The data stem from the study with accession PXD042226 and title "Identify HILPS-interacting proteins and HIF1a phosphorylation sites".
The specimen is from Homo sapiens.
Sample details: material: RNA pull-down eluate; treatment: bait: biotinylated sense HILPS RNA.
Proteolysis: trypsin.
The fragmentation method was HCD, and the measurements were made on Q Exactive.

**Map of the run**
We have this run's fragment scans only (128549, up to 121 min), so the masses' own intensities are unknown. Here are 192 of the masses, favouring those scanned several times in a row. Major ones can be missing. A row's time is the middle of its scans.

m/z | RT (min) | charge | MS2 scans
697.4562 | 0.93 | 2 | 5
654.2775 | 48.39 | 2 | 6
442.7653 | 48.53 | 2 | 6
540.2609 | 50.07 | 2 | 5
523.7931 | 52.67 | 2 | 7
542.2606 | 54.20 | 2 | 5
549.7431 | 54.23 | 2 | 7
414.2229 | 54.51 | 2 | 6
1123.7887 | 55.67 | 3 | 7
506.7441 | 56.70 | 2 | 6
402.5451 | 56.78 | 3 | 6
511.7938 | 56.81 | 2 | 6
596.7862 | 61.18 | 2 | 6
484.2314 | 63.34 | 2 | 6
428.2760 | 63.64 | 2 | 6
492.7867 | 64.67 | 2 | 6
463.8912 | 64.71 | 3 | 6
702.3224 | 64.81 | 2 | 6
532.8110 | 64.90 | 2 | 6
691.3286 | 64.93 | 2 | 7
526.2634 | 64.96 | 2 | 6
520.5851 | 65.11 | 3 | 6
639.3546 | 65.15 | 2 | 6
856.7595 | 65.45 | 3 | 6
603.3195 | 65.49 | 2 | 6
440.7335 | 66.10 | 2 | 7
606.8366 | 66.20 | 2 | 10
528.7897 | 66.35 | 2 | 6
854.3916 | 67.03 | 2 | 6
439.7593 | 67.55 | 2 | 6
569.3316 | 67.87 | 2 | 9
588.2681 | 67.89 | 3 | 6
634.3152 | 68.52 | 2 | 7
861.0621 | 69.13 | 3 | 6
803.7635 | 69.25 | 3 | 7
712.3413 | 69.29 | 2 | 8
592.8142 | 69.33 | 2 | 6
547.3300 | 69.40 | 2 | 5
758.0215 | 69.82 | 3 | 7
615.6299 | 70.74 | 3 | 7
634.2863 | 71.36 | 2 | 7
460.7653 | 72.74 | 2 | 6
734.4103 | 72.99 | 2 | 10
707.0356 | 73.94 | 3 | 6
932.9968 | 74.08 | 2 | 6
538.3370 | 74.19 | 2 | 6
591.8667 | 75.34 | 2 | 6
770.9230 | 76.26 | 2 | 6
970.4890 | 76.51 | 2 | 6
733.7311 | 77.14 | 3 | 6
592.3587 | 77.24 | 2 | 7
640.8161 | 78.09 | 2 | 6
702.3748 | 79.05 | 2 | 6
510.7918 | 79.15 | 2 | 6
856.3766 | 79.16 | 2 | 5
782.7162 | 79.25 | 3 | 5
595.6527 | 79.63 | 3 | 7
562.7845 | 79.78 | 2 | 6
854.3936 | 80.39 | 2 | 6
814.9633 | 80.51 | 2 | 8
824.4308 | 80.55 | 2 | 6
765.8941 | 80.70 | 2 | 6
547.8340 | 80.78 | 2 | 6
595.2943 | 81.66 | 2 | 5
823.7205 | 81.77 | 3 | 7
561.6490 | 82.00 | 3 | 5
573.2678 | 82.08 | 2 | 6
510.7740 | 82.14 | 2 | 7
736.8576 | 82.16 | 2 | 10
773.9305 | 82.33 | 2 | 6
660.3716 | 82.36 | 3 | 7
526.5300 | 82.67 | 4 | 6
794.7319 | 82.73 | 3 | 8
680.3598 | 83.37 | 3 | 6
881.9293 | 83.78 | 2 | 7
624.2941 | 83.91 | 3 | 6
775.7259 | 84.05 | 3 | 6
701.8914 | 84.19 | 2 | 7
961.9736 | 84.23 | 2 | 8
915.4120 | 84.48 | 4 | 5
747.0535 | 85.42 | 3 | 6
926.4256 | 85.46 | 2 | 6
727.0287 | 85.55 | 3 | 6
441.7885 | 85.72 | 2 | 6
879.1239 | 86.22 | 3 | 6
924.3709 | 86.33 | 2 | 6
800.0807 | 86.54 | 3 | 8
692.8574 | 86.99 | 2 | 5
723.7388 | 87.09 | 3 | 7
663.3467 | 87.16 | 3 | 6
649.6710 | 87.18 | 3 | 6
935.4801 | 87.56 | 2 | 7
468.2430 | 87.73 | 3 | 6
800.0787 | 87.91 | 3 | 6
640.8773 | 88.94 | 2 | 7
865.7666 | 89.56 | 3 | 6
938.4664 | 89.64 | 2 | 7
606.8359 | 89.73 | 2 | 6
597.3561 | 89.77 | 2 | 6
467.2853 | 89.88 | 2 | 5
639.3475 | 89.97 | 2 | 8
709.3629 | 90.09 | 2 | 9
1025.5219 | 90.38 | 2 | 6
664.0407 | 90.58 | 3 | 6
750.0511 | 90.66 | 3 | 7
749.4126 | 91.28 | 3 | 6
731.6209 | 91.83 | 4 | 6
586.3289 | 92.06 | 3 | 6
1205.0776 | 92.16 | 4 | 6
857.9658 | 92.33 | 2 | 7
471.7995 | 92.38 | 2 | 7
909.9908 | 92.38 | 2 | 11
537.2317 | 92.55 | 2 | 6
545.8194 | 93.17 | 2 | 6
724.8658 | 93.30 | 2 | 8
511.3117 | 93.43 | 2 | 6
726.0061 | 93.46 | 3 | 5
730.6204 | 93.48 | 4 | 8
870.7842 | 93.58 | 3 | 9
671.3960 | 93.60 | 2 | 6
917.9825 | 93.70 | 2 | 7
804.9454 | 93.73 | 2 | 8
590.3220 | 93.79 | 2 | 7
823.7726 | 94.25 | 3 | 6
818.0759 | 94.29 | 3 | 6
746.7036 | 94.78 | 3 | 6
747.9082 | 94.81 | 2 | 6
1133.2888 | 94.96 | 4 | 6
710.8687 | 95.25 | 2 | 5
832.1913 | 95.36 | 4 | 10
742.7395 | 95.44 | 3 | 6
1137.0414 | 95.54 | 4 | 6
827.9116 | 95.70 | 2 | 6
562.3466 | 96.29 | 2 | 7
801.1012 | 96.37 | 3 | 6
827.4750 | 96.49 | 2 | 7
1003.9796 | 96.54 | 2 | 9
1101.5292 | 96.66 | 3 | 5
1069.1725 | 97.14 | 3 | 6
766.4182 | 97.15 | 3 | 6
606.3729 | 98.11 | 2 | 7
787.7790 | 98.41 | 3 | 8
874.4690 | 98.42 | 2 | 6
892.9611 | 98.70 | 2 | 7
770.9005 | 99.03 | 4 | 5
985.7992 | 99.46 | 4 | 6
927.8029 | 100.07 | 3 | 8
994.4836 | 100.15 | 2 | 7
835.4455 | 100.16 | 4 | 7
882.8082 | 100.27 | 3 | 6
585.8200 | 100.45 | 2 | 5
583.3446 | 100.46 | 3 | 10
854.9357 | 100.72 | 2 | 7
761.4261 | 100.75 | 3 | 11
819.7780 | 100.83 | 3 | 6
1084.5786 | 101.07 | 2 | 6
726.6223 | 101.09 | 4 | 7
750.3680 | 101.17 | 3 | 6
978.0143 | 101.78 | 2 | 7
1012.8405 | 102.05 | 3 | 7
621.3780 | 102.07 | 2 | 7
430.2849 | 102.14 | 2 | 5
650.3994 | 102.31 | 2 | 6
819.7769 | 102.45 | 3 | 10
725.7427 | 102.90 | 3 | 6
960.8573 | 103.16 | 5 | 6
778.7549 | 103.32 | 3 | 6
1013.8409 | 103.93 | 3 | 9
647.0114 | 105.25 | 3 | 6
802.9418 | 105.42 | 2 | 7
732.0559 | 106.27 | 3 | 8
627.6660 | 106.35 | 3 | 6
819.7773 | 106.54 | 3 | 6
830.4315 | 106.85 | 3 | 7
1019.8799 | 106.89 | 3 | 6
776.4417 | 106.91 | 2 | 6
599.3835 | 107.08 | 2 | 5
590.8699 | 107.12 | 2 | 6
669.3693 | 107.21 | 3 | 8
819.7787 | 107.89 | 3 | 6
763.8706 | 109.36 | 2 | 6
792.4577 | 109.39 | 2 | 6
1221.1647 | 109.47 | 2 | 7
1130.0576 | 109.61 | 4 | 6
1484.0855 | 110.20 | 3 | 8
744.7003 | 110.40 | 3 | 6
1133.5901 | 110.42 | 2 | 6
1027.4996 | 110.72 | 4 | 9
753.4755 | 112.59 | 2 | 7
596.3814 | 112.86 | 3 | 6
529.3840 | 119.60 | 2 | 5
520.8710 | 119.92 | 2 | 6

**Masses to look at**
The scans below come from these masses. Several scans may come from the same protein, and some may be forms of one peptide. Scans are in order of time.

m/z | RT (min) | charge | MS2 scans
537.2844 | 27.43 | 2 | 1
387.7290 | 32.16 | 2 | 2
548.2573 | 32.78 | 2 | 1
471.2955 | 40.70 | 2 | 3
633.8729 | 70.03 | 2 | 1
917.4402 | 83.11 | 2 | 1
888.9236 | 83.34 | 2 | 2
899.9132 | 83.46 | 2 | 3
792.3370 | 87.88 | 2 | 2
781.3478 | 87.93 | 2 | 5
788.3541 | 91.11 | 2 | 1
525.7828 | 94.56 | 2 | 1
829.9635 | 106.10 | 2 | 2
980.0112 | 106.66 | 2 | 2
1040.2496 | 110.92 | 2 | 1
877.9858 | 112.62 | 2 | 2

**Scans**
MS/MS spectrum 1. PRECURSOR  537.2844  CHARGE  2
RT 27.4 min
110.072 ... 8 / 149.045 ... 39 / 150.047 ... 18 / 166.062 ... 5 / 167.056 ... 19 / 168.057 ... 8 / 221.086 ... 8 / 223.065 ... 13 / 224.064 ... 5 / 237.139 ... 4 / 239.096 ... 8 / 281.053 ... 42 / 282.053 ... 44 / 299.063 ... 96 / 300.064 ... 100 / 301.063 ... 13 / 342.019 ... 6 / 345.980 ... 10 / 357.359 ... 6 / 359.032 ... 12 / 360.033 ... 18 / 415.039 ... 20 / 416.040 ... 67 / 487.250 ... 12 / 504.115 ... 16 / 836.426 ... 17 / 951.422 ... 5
Ranking:
- VHSGERPYK with an M+1 precursor: 35%
Protein: Zinc finger protein 768 (ZNF768, Q9H5H4) (or a close relative), if the peptide is right
Peak assignments: immonium H = 110.072, b2 = 237.139, y8(2+) = 487.250, y7 = 836.426

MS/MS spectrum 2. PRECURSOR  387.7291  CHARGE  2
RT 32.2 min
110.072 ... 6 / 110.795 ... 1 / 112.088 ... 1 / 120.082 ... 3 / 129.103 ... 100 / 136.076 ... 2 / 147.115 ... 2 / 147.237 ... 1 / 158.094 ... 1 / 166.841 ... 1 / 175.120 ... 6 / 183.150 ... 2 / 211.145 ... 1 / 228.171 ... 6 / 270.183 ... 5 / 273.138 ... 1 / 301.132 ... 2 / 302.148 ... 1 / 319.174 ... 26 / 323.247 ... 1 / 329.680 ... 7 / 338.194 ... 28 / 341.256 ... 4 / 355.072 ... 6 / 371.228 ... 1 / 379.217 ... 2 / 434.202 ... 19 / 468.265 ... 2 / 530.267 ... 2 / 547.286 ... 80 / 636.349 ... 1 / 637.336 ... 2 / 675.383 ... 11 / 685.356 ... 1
Ranking:
- VKLDGSR: 85%
Protein: Small ribosomal subunit protein eS7 (RPS7, P62081)
Peak assignments: immonium R-NH3 = 112.088, y1-NH3 = 158.094, y1 = 175.120, b2-NH3 = 211.145, b2 = 228.171, y3-NH3 = 302.148, y3 = 319.174, b3-H2O = 323.247, y6-NH3(2+) = 329.680, y6(2+) = 338.194, b3 = 341.256, p-NH3(2+) = 379.217, y4 = 434.202, y5 = 547.286, y6 = 675.383

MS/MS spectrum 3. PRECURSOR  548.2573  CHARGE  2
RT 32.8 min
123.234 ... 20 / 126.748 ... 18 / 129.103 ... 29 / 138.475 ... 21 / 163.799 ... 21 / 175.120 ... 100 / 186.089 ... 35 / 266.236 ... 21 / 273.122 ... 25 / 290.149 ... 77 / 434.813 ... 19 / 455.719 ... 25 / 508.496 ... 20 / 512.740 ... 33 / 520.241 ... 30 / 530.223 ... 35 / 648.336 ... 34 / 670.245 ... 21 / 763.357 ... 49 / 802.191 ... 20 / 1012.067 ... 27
Ranking:
- ANFDKESER: 95%
Protein: Importin subunit beta-1 (KPNB1, Q14974)
Peak assignments: y1 = 175.120, b2 = 186.089, y7(2+) = 455.719, y8(2+) = 512.740, y4 = 520.241, y5 = 648.336, y6 = 763.357

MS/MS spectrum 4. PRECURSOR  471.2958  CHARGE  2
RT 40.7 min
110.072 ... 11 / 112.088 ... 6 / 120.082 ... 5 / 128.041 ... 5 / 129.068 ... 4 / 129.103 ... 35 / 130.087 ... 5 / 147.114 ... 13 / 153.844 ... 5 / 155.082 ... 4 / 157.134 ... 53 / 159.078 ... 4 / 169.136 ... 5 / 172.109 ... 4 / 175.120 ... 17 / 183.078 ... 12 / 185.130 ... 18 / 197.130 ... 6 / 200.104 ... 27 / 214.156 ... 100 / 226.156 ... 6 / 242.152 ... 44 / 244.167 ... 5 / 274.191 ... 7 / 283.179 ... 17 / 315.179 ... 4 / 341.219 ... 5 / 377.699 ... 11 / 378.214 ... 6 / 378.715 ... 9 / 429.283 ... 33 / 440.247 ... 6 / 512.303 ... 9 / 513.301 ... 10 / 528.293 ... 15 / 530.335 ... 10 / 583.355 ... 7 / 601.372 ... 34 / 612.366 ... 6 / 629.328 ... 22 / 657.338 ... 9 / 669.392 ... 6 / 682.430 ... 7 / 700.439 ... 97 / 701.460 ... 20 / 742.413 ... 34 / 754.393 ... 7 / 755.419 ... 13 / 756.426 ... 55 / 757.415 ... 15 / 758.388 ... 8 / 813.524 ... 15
Ranking:
- [Carbamidomethyl]-ALVATPGKK: 85%
Protein: Nucleolin (NCL, P19338)
Peak assignments: b1 = 129.068, y1-H2O = 129.103, y1-NH3 = 130.087, y1 = 147.114, internal PG = 155.082, a2 = 214.156, b2 = 242.152, internal PGK = 283.179, b3 = 341.219, y4 = 429.283, b5 = 513.301, y5 = 530.335, y6-H2O = 583.355, y6 = 601.372, y7-H2O = 682.430, y7 = 700.439, y8 = 813.524

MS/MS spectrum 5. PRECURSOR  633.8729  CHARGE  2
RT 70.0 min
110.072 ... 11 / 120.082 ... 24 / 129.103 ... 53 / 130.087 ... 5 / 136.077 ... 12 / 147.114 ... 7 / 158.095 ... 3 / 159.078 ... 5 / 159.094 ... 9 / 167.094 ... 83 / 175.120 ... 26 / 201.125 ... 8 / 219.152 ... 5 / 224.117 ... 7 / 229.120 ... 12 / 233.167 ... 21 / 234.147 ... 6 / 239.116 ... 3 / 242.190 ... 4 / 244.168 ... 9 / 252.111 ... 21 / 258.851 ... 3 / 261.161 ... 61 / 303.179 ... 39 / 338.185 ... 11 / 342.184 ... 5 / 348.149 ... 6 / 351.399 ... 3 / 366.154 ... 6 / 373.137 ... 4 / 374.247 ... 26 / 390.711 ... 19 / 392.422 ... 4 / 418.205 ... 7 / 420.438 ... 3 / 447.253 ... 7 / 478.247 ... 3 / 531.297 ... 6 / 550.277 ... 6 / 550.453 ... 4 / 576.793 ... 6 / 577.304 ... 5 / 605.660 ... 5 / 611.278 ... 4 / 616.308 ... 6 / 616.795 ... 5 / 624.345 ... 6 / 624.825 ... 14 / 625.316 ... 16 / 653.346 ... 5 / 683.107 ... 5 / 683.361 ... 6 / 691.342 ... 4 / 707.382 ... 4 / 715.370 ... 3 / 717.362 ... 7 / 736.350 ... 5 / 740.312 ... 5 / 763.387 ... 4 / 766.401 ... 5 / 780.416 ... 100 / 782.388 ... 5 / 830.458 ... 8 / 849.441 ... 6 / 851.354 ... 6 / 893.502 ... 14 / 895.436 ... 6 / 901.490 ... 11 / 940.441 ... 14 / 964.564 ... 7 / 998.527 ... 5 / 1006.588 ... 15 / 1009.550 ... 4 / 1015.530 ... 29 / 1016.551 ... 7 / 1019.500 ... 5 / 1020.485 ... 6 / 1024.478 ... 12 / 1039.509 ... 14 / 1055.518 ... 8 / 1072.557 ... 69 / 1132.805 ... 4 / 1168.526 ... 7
Ranking:
- LFLLPHKDQR: 99%
Protein: FACT complex subunit SSRP1 (SSRP1, Q08945)
Peak assignments: immonium H = 110.072, immonium F = 120.082, y1-NH3 = 158.095, y1 = 175.120, a2 = 233.167, b2 = 261.161, y2 = 303.179, y5(2+) = 342.184, b3 = 374.247, y6(2+) = 390.711, y3 = 418.205, y7(2+) = 447.253, y5 = 683.361, y6-NH3 = 763.387, y6 = 780.416, y7 = 893.502, b8 = 964.564, y8 = 1006.588

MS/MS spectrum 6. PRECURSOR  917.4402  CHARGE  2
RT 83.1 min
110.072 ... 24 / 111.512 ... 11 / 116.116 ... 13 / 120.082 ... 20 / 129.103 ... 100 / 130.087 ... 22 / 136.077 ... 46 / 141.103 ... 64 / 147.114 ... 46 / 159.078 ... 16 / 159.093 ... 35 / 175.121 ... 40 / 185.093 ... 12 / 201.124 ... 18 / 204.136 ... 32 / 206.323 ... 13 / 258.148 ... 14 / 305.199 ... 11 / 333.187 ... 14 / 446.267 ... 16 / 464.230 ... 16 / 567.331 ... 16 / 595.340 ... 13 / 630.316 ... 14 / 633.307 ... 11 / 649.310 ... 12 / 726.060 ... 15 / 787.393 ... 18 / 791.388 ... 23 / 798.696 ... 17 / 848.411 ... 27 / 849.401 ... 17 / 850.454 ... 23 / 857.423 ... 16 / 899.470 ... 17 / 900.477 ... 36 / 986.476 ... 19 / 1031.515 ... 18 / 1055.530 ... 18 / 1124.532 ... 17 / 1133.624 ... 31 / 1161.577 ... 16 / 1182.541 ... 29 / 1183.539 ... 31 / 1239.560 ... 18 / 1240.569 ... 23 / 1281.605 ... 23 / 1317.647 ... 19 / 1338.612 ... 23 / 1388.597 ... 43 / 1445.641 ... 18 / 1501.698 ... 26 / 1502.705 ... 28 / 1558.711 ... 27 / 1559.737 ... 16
Ranking:
- KFGYVDFESAEDLE[Carbamidomethyl]K: 50%
- KFGYVDFESAE[Carbamidomethyl]DLEK: 5%
- KFGYVDFE[Carbamidomethyl]SAEDLEK: 5%
Positional isomers that this scan does not fully resolve.
Protein: Nucleolin (NCL, P19338), if the peptide is right
Peak assignments (best match): immonium F = 120.082, y1-H2O = 129.103, y1-NH3 = 130.087, immonium Y = 136.077, y1 = 147.114, a3 = 305.199, b3 = 333.187, y3 = 446.267, b5 = 595.340, y7 = 848.411, b7 = 857.423, b8 = 986.476, y9 = 1124.532, y10 = 1239.560, y10 isotope = 1240.569, y11 = 1338.612, b12 = 1388.597, b13 = 1501.698, b13 isotope = 1502.705, y13 = 1558.711

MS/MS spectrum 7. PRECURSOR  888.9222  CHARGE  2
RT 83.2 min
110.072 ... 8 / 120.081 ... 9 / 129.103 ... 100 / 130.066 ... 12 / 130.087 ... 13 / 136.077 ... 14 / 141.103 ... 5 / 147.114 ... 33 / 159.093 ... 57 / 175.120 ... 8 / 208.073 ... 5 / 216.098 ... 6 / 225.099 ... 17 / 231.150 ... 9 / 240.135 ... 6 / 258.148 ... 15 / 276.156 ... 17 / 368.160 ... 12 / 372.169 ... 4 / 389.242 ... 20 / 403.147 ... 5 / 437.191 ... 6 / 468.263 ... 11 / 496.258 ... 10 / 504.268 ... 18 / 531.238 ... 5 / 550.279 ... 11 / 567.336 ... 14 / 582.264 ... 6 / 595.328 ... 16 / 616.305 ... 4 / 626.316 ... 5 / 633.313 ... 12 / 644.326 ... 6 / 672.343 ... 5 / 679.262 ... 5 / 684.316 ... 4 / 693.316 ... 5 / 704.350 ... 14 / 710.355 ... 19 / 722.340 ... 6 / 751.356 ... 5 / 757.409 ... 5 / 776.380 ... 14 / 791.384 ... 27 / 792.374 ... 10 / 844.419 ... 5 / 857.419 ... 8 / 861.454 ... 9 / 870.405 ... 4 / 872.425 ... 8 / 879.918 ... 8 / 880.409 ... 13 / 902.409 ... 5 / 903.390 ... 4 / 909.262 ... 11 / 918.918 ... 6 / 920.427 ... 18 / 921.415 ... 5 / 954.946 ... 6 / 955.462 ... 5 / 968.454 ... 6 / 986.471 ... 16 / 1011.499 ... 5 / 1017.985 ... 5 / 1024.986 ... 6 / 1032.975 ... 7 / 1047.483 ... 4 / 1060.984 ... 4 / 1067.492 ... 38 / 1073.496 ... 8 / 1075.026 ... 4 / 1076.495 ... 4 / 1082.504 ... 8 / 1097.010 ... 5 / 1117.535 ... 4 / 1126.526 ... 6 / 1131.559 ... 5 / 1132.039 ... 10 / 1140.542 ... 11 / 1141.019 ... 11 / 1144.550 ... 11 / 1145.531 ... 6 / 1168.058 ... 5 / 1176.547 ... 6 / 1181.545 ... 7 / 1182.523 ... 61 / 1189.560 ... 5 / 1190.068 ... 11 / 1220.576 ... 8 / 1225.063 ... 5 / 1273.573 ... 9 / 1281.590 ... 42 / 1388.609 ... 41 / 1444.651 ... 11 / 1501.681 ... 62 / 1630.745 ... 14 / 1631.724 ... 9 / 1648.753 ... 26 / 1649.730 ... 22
Ranking:
- KFGYVDFESAEDLEK: 99%
Protein: Nucleolin (NCL, P19338)
Peak assignments: immonium F = 120.081, y1-H2O = 129.103, y1-NH3 = 130.087, immonium Y = 136.077, y1 = 147.114, y2-H2O = 258.148, y2 = 276.156, internal FGY = 368.160, y3 = 389.242, internal SAED = 403.147, a4 = 468.263, b4 = 496.258, y4 = 504.268, a5 = 567.336, b5 = 595.328, y5 = 633.313, y6 = 704.350, b6 = 710.355, b13(2+) = 751.356, y7 = 791.384, b7 = 857.419, p-H2O(2+) = 879.918, p-NH3(2+) = 880.409, y8-H2O = 902.409, y8-NH3 = 903.390, y8 = 920.427, b8-H2O = 968.454, b8 = 986.471, y9 = 1067.492, b9 = 1073.496, b10-H2O = 1126.526, b10 = 1144.550, y10 = 1182.523, b11 = 1273.573, y11 = 1281.590, b12 = 1388.609, y12 = 1444.651, b13 = 1501.681, b14 = 1630.745, y14-NH3 = 1631.724, y14 = 1648.753

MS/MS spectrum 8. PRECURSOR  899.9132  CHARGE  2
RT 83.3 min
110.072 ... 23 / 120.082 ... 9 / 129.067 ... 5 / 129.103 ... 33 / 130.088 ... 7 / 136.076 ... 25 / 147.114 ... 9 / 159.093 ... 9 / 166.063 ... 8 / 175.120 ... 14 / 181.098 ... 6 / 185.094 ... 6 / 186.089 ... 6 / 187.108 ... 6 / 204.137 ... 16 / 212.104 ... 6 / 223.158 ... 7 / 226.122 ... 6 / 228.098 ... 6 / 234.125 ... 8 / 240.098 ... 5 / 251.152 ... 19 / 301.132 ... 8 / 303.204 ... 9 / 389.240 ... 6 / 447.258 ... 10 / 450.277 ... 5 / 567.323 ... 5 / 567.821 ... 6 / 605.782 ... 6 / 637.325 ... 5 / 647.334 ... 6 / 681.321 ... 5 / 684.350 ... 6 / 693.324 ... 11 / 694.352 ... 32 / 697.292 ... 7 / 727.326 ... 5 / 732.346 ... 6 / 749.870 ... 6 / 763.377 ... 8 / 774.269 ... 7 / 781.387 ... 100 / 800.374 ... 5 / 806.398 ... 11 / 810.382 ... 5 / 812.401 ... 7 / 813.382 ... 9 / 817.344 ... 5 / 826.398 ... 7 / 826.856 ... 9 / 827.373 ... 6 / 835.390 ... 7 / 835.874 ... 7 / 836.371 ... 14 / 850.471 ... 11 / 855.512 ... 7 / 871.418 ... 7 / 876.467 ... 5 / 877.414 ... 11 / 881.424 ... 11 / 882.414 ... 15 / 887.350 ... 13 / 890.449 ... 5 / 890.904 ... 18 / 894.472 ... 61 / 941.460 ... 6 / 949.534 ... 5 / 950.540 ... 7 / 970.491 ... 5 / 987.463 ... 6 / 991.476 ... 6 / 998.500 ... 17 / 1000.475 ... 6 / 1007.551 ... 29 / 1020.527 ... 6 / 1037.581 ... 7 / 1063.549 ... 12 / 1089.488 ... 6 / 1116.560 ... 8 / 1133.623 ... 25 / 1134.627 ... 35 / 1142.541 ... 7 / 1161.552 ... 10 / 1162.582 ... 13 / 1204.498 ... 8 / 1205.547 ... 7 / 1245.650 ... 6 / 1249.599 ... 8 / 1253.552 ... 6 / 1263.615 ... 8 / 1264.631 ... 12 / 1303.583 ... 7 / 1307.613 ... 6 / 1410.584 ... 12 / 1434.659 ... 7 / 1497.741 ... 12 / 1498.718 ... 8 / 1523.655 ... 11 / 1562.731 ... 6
Ranking:
- KFGYVDFESAEDLEK with a sodium ion in place of a proton (+21.982 Da) (unlocalised): 40%
Protein: Nucleolin (NCL, P19338), if the peptide is right
Peak assignments: immonium F = 120.082, y1-H2O = 129.103, y1-NH3 = 130.088, immonium Y = 136.076, y1 = 147.114, y3 = 389.240, b6-NH3 = 693.324, b12-NH3(2+) = 697.292, b14(2+) = 826.856, y14(2+) = 835.874, y14(2+) isotope = 836.371, p-H2O(2+) = 890.904, y9 = 1089.488, y10 = 1204.498, y11 = 1303.583, b12 = 1410.584, b13 = 1523.655

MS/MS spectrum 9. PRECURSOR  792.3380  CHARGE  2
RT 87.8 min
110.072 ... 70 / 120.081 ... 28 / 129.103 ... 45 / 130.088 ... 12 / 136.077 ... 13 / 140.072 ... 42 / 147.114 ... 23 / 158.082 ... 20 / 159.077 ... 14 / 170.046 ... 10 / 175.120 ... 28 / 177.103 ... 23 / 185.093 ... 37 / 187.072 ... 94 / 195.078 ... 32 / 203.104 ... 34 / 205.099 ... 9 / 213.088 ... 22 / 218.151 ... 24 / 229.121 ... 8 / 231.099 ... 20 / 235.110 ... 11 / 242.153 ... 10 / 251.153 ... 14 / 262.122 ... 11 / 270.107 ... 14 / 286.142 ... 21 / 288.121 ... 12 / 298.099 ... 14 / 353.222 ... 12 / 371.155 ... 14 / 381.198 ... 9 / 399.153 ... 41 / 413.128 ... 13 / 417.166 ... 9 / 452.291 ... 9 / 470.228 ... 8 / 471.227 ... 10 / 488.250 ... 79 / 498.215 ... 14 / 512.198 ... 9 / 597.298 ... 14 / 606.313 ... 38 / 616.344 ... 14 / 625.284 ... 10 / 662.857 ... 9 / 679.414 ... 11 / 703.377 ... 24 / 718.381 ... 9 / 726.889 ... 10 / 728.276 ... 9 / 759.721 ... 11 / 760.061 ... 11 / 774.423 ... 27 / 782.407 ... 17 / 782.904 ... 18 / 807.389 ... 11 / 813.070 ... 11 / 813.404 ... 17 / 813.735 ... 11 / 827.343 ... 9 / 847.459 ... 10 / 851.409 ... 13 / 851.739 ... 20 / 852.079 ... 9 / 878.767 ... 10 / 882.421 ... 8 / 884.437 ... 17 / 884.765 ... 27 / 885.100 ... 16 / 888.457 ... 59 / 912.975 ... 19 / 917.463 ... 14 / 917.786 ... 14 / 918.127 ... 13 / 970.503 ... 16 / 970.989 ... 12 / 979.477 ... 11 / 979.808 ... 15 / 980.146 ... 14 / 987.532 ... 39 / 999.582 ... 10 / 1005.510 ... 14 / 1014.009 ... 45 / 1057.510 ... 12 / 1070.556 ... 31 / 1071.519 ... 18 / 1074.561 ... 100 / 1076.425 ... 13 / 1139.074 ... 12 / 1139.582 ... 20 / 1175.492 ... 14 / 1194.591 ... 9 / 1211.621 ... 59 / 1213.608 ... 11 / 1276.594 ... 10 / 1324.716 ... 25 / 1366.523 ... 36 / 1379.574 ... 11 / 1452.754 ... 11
Ranking:
- GFGFVDFNSEEDAK + a sodium ion in place of a proton (+21.982 Da) (site open): 40%
Protein: Nucleolin (NCL, P19338), if the peptide is right
Peak assignments: immonium F = 120.081, y1-H2O = 129.103, y1-NH3 = 130.088, y1 = 147.114, a2 = 177.103, b2 = 205.099, y2 = 218.151, b3 = 262.122, y7-NH3(2+) = 399.153, y9 = 1076.425, y10 = 1175.492, b12 = 1366.523, y12 = 1379.574

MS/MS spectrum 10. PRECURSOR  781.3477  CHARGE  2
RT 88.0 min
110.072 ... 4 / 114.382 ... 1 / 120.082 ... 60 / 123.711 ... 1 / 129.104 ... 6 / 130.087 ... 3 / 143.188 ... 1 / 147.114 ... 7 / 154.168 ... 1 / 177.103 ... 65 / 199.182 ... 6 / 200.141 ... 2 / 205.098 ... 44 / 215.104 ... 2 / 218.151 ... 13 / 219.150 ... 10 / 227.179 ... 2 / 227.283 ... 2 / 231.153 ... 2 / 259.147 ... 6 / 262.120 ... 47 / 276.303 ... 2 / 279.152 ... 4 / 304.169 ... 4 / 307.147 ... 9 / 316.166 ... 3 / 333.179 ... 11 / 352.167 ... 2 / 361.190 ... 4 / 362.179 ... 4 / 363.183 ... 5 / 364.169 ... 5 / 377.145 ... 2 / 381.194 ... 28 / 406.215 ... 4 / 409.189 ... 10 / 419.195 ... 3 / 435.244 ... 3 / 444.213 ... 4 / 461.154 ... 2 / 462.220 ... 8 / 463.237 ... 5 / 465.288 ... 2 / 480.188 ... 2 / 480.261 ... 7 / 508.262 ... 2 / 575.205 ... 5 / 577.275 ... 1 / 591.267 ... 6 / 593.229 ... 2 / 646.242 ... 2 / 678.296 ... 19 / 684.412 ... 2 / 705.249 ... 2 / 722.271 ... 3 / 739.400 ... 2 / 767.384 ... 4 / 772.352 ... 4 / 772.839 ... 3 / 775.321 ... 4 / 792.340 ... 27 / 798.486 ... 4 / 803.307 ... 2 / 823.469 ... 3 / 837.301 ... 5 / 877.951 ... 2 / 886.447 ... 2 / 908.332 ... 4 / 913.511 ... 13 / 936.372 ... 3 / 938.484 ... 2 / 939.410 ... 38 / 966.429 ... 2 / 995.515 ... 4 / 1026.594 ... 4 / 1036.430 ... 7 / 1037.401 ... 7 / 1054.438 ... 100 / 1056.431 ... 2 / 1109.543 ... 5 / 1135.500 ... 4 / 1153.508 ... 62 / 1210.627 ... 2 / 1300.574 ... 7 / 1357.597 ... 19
Ranking:
- GFGFVDFNSEEDAK: 99%
Protein: Nucleolin (NCL, P19338)
Peak assignments: immonium F = 120.082, y1-H2O = 129.104, y1-NH3 = 130.087, y1 = 147.114, a2 = 177.103, y2-H2O = 200.141, b2 = 205.098, internal VD = 215.104, y2 = 218.151, b3 = 262.120, internal GFV = 304.169, y3 = 333.179, internal FGF = 352.167, internal DFN = 377.145, a4 = 381.194, b4 = 409.189, internal GFVD = 419.195, y4-H2O = 444.213, internal SEED = 461.154, y4 = 462.220, a5 = 480.261, b5 = 508.262, y5 = 591.267, y6 = 678.296, p-NH3(2+) = 772.839, y7-NH3 = 775.321, y7 = 792.340, y8 = 939.410, y9-H2O = 1036.430, y9 = 1054.438, y10-H2O = 1135.500, y10 = 1153.508, y11 = 1300.574, y12 = 1357.597

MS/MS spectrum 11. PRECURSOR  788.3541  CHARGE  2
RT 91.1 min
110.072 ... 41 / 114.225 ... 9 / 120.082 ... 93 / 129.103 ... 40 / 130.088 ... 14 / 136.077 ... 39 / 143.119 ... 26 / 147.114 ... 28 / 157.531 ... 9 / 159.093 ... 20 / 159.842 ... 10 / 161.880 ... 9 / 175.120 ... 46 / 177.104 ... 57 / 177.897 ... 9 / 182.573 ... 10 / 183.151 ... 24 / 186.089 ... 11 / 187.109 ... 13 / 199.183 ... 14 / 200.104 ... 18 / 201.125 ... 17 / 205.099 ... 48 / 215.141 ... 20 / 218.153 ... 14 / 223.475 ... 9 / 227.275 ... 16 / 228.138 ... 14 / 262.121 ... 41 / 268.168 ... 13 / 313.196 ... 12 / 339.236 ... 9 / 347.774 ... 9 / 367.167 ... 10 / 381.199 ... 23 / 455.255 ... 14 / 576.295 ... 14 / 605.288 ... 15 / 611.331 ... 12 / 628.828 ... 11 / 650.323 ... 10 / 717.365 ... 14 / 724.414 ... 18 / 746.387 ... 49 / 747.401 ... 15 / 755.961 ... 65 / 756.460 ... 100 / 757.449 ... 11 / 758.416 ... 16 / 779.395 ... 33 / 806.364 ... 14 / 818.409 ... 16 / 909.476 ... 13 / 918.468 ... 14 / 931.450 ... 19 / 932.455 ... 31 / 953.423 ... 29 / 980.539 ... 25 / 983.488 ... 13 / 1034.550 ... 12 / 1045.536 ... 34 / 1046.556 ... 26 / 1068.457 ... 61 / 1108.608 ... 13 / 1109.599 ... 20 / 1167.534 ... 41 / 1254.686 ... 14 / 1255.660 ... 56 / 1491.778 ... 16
Ranking:
- GFGFVDFNSEE[Methyl]DAK: 40%
- GFGFVDFNSE[Methyl]EDAK: 40%
- GFGFVDFNSEED[Methyl]AK: 10%
Positional isomers that this scan does not fully resolve.
Protein: Nucleolin (NCL, P19338)
Peak assignments (best match): immonium F = 120.082, y1-H2O = 129.103, y1-NH3 = 130.088, y1 = 147.114, a2 = 177.104, y2-NH3 = 201.125, b2 = 205.099, y2 = 218.153, b3 = 262.121, y5 = 605.288, y7 = 806.364, y8 = 953.423, y9 = 1068.457, y10 = 1167.534

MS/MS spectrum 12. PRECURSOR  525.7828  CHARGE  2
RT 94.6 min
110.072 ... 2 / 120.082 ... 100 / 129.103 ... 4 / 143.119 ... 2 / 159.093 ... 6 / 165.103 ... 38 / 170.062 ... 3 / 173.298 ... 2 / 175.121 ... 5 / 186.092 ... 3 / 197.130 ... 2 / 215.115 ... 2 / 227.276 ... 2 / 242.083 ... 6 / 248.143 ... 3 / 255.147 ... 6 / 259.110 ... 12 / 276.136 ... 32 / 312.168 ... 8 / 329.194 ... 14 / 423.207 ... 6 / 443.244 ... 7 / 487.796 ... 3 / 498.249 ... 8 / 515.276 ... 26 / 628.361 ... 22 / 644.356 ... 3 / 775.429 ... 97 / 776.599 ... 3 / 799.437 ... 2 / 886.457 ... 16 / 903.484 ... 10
Ranking:
- FQFLWGPR: 99%
Protein: Melanoma-associated antigen B2 (MAGEB2, O15479)
Peak assignments: immonium F = 120.082, immonium W = 159.093, y1 = 175.121, a2 = 248.143, y2-NH3 = 255.147, b2-NH3 = 259.110, b2 = 276.136, y3-NH3 = 312.168, y3 = 329.194, b3 = 423.207, y4-NH3 = 498.249, y4 = 515.276, y5 = 628.361, y6 = 775.429, y7-NH3 = 886.457, y7 = 903.484

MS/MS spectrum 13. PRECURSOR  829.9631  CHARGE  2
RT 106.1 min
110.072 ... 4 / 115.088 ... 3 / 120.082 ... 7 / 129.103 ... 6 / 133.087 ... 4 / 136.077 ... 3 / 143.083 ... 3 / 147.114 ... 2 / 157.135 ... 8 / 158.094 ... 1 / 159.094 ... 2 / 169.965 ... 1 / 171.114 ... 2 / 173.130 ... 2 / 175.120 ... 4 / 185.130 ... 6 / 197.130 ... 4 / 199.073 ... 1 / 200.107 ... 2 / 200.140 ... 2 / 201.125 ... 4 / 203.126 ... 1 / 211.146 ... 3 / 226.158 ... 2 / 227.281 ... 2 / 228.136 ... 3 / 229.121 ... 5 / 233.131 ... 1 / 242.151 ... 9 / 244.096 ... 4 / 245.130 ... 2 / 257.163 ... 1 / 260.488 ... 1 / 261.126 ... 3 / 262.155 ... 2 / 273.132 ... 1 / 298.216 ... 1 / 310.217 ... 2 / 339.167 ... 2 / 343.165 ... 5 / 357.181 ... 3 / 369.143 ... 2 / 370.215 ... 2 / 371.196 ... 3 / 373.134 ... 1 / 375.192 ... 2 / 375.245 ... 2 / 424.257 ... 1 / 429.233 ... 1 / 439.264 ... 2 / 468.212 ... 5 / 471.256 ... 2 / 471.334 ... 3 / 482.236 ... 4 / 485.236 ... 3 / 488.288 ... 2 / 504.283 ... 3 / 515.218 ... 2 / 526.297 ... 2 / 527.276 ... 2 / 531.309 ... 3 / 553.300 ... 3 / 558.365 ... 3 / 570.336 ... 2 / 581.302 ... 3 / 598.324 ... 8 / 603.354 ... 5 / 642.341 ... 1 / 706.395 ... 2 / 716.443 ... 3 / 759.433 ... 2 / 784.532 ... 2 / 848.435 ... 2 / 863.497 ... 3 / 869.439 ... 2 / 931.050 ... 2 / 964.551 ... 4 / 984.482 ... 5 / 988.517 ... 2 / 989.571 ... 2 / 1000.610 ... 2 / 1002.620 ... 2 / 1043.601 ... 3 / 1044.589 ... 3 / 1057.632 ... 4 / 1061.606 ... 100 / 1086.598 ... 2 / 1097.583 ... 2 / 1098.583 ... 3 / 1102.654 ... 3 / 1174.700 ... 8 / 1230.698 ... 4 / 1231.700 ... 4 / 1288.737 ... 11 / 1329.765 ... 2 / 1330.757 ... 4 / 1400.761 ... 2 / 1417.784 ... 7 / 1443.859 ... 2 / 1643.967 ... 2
Ranking:
- AAVENLPTFLVELSR: 99%
Protein: Importin subunit beta-1 (KPNB1, Q14974)
Peak assignments: a2 = 115.088, immonium F = 120.082, b2 = 143.083, y1-NH3 = 158.094, internal AV = 171.114, internal LS-CO = 173.130, y1 = 175.120, internal NL-CO = 200.140, internal LS = 201.125, internal LP = 211.146, internal NL = 228.136, internal VE = 229.121, b3 = 242.151, internal EN = 244.096, y2-NH3 = 245.130, y2 = 262.155, internal ENL-H2O = 339.167, internal VEN = 343.165, internal ENL = 357.181, b4 = 371.196, y3 = 375.245, b5-NH3 = 468.212, b5 = 485.236, y4 = 504.283, y9(2+) = 531.309, b6-NH3 = 581.302, b6 = 598.324, y5 = 603.354, y6 = 716.443, y7 = 863.497, y8 = 964.551, y9-H2O = 1043.601, y9-NH3 = 1044.589, y9 = 1061.606, y10 = 1174.700, y11 = 1288.737, y12-NH3 = 1400.761, y12 = 1417.784

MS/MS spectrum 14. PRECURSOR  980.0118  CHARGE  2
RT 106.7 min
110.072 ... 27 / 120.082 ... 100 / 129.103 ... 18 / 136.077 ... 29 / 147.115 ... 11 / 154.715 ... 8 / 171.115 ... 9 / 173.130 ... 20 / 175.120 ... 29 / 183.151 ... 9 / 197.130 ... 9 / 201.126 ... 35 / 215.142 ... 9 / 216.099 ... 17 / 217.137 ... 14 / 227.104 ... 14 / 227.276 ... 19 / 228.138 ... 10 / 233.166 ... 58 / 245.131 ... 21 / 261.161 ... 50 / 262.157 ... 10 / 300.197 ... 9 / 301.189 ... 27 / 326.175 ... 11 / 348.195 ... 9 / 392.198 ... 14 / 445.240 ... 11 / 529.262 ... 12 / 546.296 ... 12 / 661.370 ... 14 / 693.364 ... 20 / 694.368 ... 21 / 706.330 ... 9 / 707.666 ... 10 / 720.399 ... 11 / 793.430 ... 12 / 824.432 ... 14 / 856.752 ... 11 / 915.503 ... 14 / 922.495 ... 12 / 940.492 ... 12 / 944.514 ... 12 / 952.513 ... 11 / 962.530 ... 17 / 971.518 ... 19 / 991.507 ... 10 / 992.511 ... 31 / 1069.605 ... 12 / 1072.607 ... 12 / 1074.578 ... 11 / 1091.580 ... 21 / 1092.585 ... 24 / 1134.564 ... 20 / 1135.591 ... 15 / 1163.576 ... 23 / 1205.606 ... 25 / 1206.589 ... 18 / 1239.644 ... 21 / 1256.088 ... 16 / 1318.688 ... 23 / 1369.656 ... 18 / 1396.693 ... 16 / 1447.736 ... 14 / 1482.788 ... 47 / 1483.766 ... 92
Ranking:
- IGVNQELAYFYPELFR: 99%
Protein: Alpha-S1-casein (CSN1S1, P02662, Bos taurus), a common contaminant
Peak assignments: immonium F = 120.082, immonium Y = 136.077, b2 = 171.115, y1 = 175.120, internal LAY = 348.195, y4-H2O = 546.296, y5 = 661.370, y6 = 824.432, y7 = 971.518, y8 = 1134.564, b10 = 1135.591, y9 = 1205.606, y10 = 1318.688, y11 = 1447.736

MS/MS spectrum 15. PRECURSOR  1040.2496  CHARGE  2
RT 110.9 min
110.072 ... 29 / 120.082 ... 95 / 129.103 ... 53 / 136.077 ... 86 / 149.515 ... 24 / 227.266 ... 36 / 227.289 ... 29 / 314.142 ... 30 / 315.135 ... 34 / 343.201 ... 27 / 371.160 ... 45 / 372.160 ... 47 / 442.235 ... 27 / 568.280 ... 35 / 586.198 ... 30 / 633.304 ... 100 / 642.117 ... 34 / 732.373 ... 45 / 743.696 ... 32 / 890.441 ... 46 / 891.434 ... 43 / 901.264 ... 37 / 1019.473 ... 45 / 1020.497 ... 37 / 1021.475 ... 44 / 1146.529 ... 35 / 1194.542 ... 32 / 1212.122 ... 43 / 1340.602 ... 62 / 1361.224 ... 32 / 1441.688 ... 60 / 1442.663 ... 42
Ranking: unknown

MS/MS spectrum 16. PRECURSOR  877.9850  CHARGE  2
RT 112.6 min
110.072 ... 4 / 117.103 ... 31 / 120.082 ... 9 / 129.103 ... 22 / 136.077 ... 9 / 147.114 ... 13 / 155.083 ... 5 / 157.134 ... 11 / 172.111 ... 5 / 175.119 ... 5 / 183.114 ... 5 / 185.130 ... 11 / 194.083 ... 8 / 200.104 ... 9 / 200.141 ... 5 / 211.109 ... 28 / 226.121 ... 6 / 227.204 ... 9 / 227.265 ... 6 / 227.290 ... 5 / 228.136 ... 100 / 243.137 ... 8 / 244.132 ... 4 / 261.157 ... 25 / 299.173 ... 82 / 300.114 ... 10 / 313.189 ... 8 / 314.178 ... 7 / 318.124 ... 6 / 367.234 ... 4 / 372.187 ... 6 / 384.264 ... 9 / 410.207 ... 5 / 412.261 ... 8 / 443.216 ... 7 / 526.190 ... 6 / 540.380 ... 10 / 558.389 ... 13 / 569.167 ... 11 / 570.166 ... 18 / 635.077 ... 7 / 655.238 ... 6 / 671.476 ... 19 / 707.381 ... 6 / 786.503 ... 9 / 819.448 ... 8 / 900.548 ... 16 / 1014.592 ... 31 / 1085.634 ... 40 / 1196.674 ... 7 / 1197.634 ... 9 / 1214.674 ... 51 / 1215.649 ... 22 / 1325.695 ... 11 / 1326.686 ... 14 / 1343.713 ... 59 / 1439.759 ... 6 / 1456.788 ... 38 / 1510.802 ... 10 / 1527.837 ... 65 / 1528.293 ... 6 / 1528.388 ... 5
Ranking:
- VQALEQRNQLLE[Carbamidomethyl]TR: 30%
Protein: Keratin, type II cytoskeletal 80 (KRT80, Q6KB66) (or a close relative), a common contaminant, if the peptide is right
Peak assignments: internal AL-CO = 157.134, internal QA-CO = 172.111, y1 = 175.119, internal AL = 185.130, internal QA = 200.104, a2 = 200.141, b2-NH3 = 211.109, b2 = 228.136, internal LE = 243.137, b3 = 299.173, internal QAL = 313.189, a4 = 384.264, b4 = 412.261, y13-H2O(2+) = 819.448, y9-H2O = 1196.674, y9-NH3 = 1197.634, y9 = 1214.674, y10-H2O = 1325.695, y10-NH3 = 1326.686, y10 = 1343.713, y11-NH3 = 1439.759, y11 = 1456.788, y12-NH3 = 1510.802, y12 = 1527.837

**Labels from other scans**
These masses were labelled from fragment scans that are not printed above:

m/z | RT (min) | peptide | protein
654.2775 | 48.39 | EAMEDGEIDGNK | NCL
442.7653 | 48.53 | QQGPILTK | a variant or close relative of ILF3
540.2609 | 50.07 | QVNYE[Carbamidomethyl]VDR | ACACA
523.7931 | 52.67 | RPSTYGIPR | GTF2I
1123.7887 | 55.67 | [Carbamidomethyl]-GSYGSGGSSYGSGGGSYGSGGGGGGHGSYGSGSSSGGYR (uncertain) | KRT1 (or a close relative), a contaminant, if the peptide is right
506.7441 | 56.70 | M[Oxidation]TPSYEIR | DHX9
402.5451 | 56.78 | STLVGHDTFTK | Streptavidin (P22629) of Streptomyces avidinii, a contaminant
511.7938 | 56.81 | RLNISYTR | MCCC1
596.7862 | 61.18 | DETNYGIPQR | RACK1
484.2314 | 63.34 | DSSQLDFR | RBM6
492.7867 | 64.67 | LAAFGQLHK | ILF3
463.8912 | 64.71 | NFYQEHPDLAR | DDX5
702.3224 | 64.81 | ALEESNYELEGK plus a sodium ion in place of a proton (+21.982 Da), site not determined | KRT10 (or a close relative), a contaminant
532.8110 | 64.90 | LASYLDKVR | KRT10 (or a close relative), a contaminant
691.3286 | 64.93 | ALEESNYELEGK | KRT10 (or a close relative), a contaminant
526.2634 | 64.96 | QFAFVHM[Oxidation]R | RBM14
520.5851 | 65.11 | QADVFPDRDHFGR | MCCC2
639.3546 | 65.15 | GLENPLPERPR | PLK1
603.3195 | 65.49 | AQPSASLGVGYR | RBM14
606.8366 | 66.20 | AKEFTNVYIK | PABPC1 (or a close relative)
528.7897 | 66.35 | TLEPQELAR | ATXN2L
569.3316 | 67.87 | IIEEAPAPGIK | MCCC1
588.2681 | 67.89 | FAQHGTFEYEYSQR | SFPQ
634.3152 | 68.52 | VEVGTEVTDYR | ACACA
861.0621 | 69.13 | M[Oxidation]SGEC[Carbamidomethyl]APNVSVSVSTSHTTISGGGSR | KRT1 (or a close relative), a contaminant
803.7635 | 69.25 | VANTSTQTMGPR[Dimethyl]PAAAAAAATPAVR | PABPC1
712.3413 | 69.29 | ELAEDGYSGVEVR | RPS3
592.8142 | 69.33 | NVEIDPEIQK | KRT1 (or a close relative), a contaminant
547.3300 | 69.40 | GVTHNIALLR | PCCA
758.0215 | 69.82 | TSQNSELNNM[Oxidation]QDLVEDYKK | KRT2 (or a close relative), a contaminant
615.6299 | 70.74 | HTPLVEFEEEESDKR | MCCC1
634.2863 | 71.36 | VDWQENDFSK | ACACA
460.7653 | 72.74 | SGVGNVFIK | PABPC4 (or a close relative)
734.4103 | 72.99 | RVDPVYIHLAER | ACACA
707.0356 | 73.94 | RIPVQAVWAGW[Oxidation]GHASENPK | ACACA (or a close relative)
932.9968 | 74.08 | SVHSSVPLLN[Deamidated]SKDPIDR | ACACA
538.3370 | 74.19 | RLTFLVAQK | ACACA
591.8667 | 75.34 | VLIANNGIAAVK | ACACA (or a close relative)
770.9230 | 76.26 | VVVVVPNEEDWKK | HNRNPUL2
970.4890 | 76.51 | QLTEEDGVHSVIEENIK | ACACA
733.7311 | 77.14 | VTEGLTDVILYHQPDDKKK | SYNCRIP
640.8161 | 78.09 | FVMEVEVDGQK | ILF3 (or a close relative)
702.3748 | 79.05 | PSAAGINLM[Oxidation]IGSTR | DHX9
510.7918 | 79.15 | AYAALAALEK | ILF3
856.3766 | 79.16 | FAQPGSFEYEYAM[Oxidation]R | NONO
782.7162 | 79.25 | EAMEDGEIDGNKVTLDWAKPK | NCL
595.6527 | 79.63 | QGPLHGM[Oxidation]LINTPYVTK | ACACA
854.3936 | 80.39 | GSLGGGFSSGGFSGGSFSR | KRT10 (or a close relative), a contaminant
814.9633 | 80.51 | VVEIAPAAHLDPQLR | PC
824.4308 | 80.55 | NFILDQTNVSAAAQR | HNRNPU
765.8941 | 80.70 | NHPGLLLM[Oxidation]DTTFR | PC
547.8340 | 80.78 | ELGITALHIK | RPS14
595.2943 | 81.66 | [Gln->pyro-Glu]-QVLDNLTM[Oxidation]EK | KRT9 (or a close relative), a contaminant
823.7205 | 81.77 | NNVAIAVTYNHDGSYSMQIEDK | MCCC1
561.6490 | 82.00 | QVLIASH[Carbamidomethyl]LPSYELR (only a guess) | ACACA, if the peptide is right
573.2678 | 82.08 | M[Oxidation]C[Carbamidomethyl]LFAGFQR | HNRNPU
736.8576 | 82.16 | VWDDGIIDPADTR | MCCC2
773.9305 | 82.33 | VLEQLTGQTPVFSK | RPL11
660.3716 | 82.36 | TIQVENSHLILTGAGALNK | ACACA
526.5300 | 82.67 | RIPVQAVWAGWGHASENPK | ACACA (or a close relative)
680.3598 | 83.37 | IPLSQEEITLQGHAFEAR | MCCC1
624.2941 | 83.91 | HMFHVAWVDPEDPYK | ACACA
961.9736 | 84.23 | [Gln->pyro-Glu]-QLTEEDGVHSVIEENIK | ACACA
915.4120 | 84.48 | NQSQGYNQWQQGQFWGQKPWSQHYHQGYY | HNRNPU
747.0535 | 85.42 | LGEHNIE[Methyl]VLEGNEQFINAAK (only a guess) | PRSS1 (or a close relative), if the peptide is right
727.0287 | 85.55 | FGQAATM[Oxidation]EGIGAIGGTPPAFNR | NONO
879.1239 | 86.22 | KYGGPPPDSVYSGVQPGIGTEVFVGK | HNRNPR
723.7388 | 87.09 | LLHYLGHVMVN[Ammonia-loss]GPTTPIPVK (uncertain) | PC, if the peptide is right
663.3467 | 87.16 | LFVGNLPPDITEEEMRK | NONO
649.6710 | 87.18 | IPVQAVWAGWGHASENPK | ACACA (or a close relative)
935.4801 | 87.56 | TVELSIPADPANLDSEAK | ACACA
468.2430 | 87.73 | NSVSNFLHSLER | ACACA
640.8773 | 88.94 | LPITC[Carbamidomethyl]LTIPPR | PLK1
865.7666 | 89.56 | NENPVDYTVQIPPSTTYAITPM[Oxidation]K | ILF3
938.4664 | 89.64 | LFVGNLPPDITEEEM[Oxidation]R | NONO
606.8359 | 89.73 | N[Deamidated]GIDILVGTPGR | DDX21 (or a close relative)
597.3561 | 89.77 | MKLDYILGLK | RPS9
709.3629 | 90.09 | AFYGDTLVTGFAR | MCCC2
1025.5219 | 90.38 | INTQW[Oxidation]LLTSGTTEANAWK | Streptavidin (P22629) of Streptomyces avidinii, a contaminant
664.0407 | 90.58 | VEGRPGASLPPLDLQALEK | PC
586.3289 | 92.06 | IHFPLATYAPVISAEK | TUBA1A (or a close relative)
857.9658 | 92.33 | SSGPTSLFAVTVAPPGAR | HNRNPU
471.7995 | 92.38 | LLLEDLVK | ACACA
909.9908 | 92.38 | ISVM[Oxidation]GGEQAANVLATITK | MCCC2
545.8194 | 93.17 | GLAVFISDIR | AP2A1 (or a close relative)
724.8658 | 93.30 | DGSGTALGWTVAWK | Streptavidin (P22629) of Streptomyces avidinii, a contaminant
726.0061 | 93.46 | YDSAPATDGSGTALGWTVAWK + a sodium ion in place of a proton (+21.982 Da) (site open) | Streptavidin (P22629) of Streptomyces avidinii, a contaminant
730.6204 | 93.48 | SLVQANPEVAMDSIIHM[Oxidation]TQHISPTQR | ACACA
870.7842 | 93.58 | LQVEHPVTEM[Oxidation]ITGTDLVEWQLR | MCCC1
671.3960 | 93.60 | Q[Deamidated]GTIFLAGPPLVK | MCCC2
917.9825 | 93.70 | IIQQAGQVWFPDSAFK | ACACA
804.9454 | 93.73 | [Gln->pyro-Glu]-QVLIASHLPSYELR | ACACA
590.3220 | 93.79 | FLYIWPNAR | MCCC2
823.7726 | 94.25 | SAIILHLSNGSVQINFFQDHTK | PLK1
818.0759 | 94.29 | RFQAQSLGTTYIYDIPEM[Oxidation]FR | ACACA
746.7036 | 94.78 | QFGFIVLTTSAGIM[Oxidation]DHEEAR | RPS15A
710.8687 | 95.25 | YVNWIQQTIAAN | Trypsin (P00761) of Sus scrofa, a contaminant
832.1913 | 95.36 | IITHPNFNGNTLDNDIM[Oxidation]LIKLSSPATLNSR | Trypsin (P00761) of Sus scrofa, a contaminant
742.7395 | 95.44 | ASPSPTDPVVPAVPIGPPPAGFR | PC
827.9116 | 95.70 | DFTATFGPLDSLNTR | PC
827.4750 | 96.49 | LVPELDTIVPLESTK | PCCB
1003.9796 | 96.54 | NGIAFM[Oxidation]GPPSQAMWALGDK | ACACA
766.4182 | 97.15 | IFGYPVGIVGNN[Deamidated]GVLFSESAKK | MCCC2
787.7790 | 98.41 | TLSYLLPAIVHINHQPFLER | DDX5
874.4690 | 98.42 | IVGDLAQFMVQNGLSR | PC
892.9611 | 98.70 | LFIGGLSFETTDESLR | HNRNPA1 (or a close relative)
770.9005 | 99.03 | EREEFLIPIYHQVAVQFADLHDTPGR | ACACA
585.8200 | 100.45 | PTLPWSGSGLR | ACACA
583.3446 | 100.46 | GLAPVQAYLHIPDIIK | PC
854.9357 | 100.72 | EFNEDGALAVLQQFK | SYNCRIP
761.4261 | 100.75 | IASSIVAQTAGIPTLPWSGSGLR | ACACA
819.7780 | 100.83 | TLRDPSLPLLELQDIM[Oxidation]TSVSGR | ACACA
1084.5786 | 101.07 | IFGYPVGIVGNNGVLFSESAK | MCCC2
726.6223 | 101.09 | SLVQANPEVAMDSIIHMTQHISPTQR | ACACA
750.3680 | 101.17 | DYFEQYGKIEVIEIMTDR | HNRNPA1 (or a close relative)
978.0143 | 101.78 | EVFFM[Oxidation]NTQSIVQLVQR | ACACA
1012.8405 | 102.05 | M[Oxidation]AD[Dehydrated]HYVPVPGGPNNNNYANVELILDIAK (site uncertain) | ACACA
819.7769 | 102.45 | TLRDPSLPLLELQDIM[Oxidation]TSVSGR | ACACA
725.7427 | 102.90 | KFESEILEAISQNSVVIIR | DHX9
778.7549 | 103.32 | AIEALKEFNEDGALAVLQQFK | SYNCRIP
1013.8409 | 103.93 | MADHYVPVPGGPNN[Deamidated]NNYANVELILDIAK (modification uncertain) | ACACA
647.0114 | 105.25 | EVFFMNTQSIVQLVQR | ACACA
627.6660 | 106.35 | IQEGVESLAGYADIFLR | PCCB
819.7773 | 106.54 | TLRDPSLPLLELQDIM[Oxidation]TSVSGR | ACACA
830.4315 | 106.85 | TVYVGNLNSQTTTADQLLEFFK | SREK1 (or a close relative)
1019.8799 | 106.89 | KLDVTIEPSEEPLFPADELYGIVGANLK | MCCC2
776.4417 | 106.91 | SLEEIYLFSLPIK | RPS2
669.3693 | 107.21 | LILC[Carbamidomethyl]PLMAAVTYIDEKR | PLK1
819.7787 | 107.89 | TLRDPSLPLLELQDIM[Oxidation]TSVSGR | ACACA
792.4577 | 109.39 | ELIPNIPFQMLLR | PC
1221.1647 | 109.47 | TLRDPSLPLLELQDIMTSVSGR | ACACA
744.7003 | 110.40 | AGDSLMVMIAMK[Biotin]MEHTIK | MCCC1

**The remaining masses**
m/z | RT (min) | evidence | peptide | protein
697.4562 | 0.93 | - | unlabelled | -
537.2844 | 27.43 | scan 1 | VHSGERPYK with an M+1 precursor (only a guess) | ZNF768 (or a close relative), if the peptide is right
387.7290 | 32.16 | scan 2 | VKLDGSR | RPS7
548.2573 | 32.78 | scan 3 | ANFDKESER | KPNB1
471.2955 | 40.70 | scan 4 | [Carbamidomethyl]-ALVATPGKK | NCL
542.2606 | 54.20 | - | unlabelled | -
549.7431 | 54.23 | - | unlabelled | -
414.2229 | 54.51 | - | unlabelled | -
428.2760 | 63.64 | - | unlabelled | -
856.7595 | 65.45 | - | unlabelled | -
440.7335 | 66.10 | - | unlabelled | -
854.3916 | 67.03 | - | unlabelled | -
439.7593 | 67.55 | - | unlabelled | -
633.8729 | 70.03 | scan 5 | LFLLPHKDQR | SSRP1
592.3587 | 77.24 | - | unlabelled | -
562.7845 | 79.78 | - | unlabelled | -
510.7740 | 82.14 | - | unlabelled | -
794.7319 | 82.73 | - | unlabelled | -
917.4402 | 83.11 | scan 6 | KFGYVDFESAEDLE[Carbamidomethyl]K (uncertain) | NCL, if the peptide is right
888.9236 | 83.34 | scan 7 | KFGYVDFESAEDLEK | NCL
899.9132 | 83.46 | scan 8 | KFGYVDFESAEDLEK, carrying a sodium ion in place of a proton (+21.982 Da) at an undetermined site (only a guess) | NCL, if the peptide is right
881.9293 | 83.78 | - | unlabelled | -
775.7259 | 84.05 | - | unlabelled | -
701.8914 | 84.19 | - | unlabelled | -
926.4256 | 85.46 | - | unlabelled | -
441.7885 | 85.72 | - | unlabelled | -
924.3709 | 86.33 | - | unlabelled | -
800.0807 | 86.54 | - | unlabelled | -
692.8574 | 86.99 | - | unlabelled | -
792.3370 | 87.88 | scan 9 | GFGFVDFNSEEDAK with a sodium ion in place of a proton (+21.982 Da); the site is not settled (only a guess) | NCL, if the peptide is right
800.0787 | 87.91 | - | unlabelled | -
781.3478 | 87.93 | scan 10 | GFGFVDFNSEEDAK | NCL
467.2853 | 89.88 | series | probably a PEG-type polymer or detergent, one of a series 44.026 Da apart in neutral mass | -
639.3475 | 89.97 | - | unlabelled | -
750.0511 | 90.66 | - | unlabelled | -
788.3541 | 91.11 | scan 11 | GFGFVDFNSEE[Methyl]DAK (site uncertain) | NCL
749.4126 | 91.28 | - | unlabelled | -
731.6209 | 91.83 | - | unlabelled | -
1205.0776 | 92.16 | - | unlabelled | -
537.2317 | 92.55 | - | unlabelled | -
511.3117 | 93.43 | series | probably a PEG-type polymer or detergent, one of a series 44.026 Da apart in neutral mass | -
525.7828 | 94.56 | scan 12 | FQFLWGPR | MAGEB2
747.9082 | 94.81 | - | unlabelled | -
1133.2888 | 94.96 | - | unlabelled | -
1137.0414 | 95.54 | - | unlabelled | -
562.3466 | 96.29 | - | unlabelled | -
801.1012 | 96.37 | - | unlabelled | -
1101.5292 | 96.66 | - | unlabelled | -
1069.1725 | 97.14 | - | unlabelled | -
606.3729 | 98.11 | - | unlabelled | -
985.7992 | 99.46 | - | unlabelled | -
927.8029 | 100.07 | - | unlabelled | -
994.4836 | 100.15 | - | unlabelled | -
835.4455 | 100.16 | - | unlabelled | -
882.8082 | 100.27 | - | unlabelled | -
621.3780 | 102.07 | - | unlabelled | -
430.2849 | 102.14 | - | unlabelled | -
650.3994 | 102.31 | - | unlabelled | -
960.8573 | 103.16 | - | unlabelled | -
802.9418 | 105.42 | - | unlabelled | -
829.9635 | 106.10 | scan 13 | AAVENLPTFLVELSR | KPNB1
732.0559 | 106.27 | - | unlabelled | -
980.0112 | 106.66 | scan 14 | IGVNQELAYFYPELFR | CSN1S1 of Bos taurus, a contaminant
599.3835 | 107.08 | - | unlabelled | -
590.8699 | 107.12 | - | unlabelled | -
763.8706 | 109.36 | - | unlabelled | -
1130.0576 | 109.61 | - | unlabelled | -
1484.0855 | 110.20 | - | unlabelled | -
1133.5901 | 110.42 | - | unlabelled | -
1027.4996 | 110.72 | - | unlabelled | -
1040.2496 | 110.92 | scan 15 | unlabelled | -
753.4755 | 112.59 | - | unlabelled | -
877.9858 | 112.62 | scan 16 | VQALEQRNQLLE[Carbamidomethyl]TR (only a guess) | KRT80 (or a close relative), a contaminant, if the peptide is right
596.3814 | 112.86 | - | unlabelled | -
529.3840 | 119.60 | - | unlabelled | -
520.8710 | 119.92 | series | probably a PEG-type polymer or detergent, one of a series 44.026 Da apart in neutral mass | -

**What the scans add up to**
- Scans 3 and 13: 2 peptides of Importin subunit beta-1 (KPNB1, Q14974). These scans cover residues 28-42 and 207-215 of its 876 residues.
- Scans 4, 7, 10 and 11: 3 peptides of Nucleolin (NCL, P19338). These scans cover residues 117-125, 348-362 and 611-624 of its 710 residues. Scans 6, 8 and 9 may belong here too.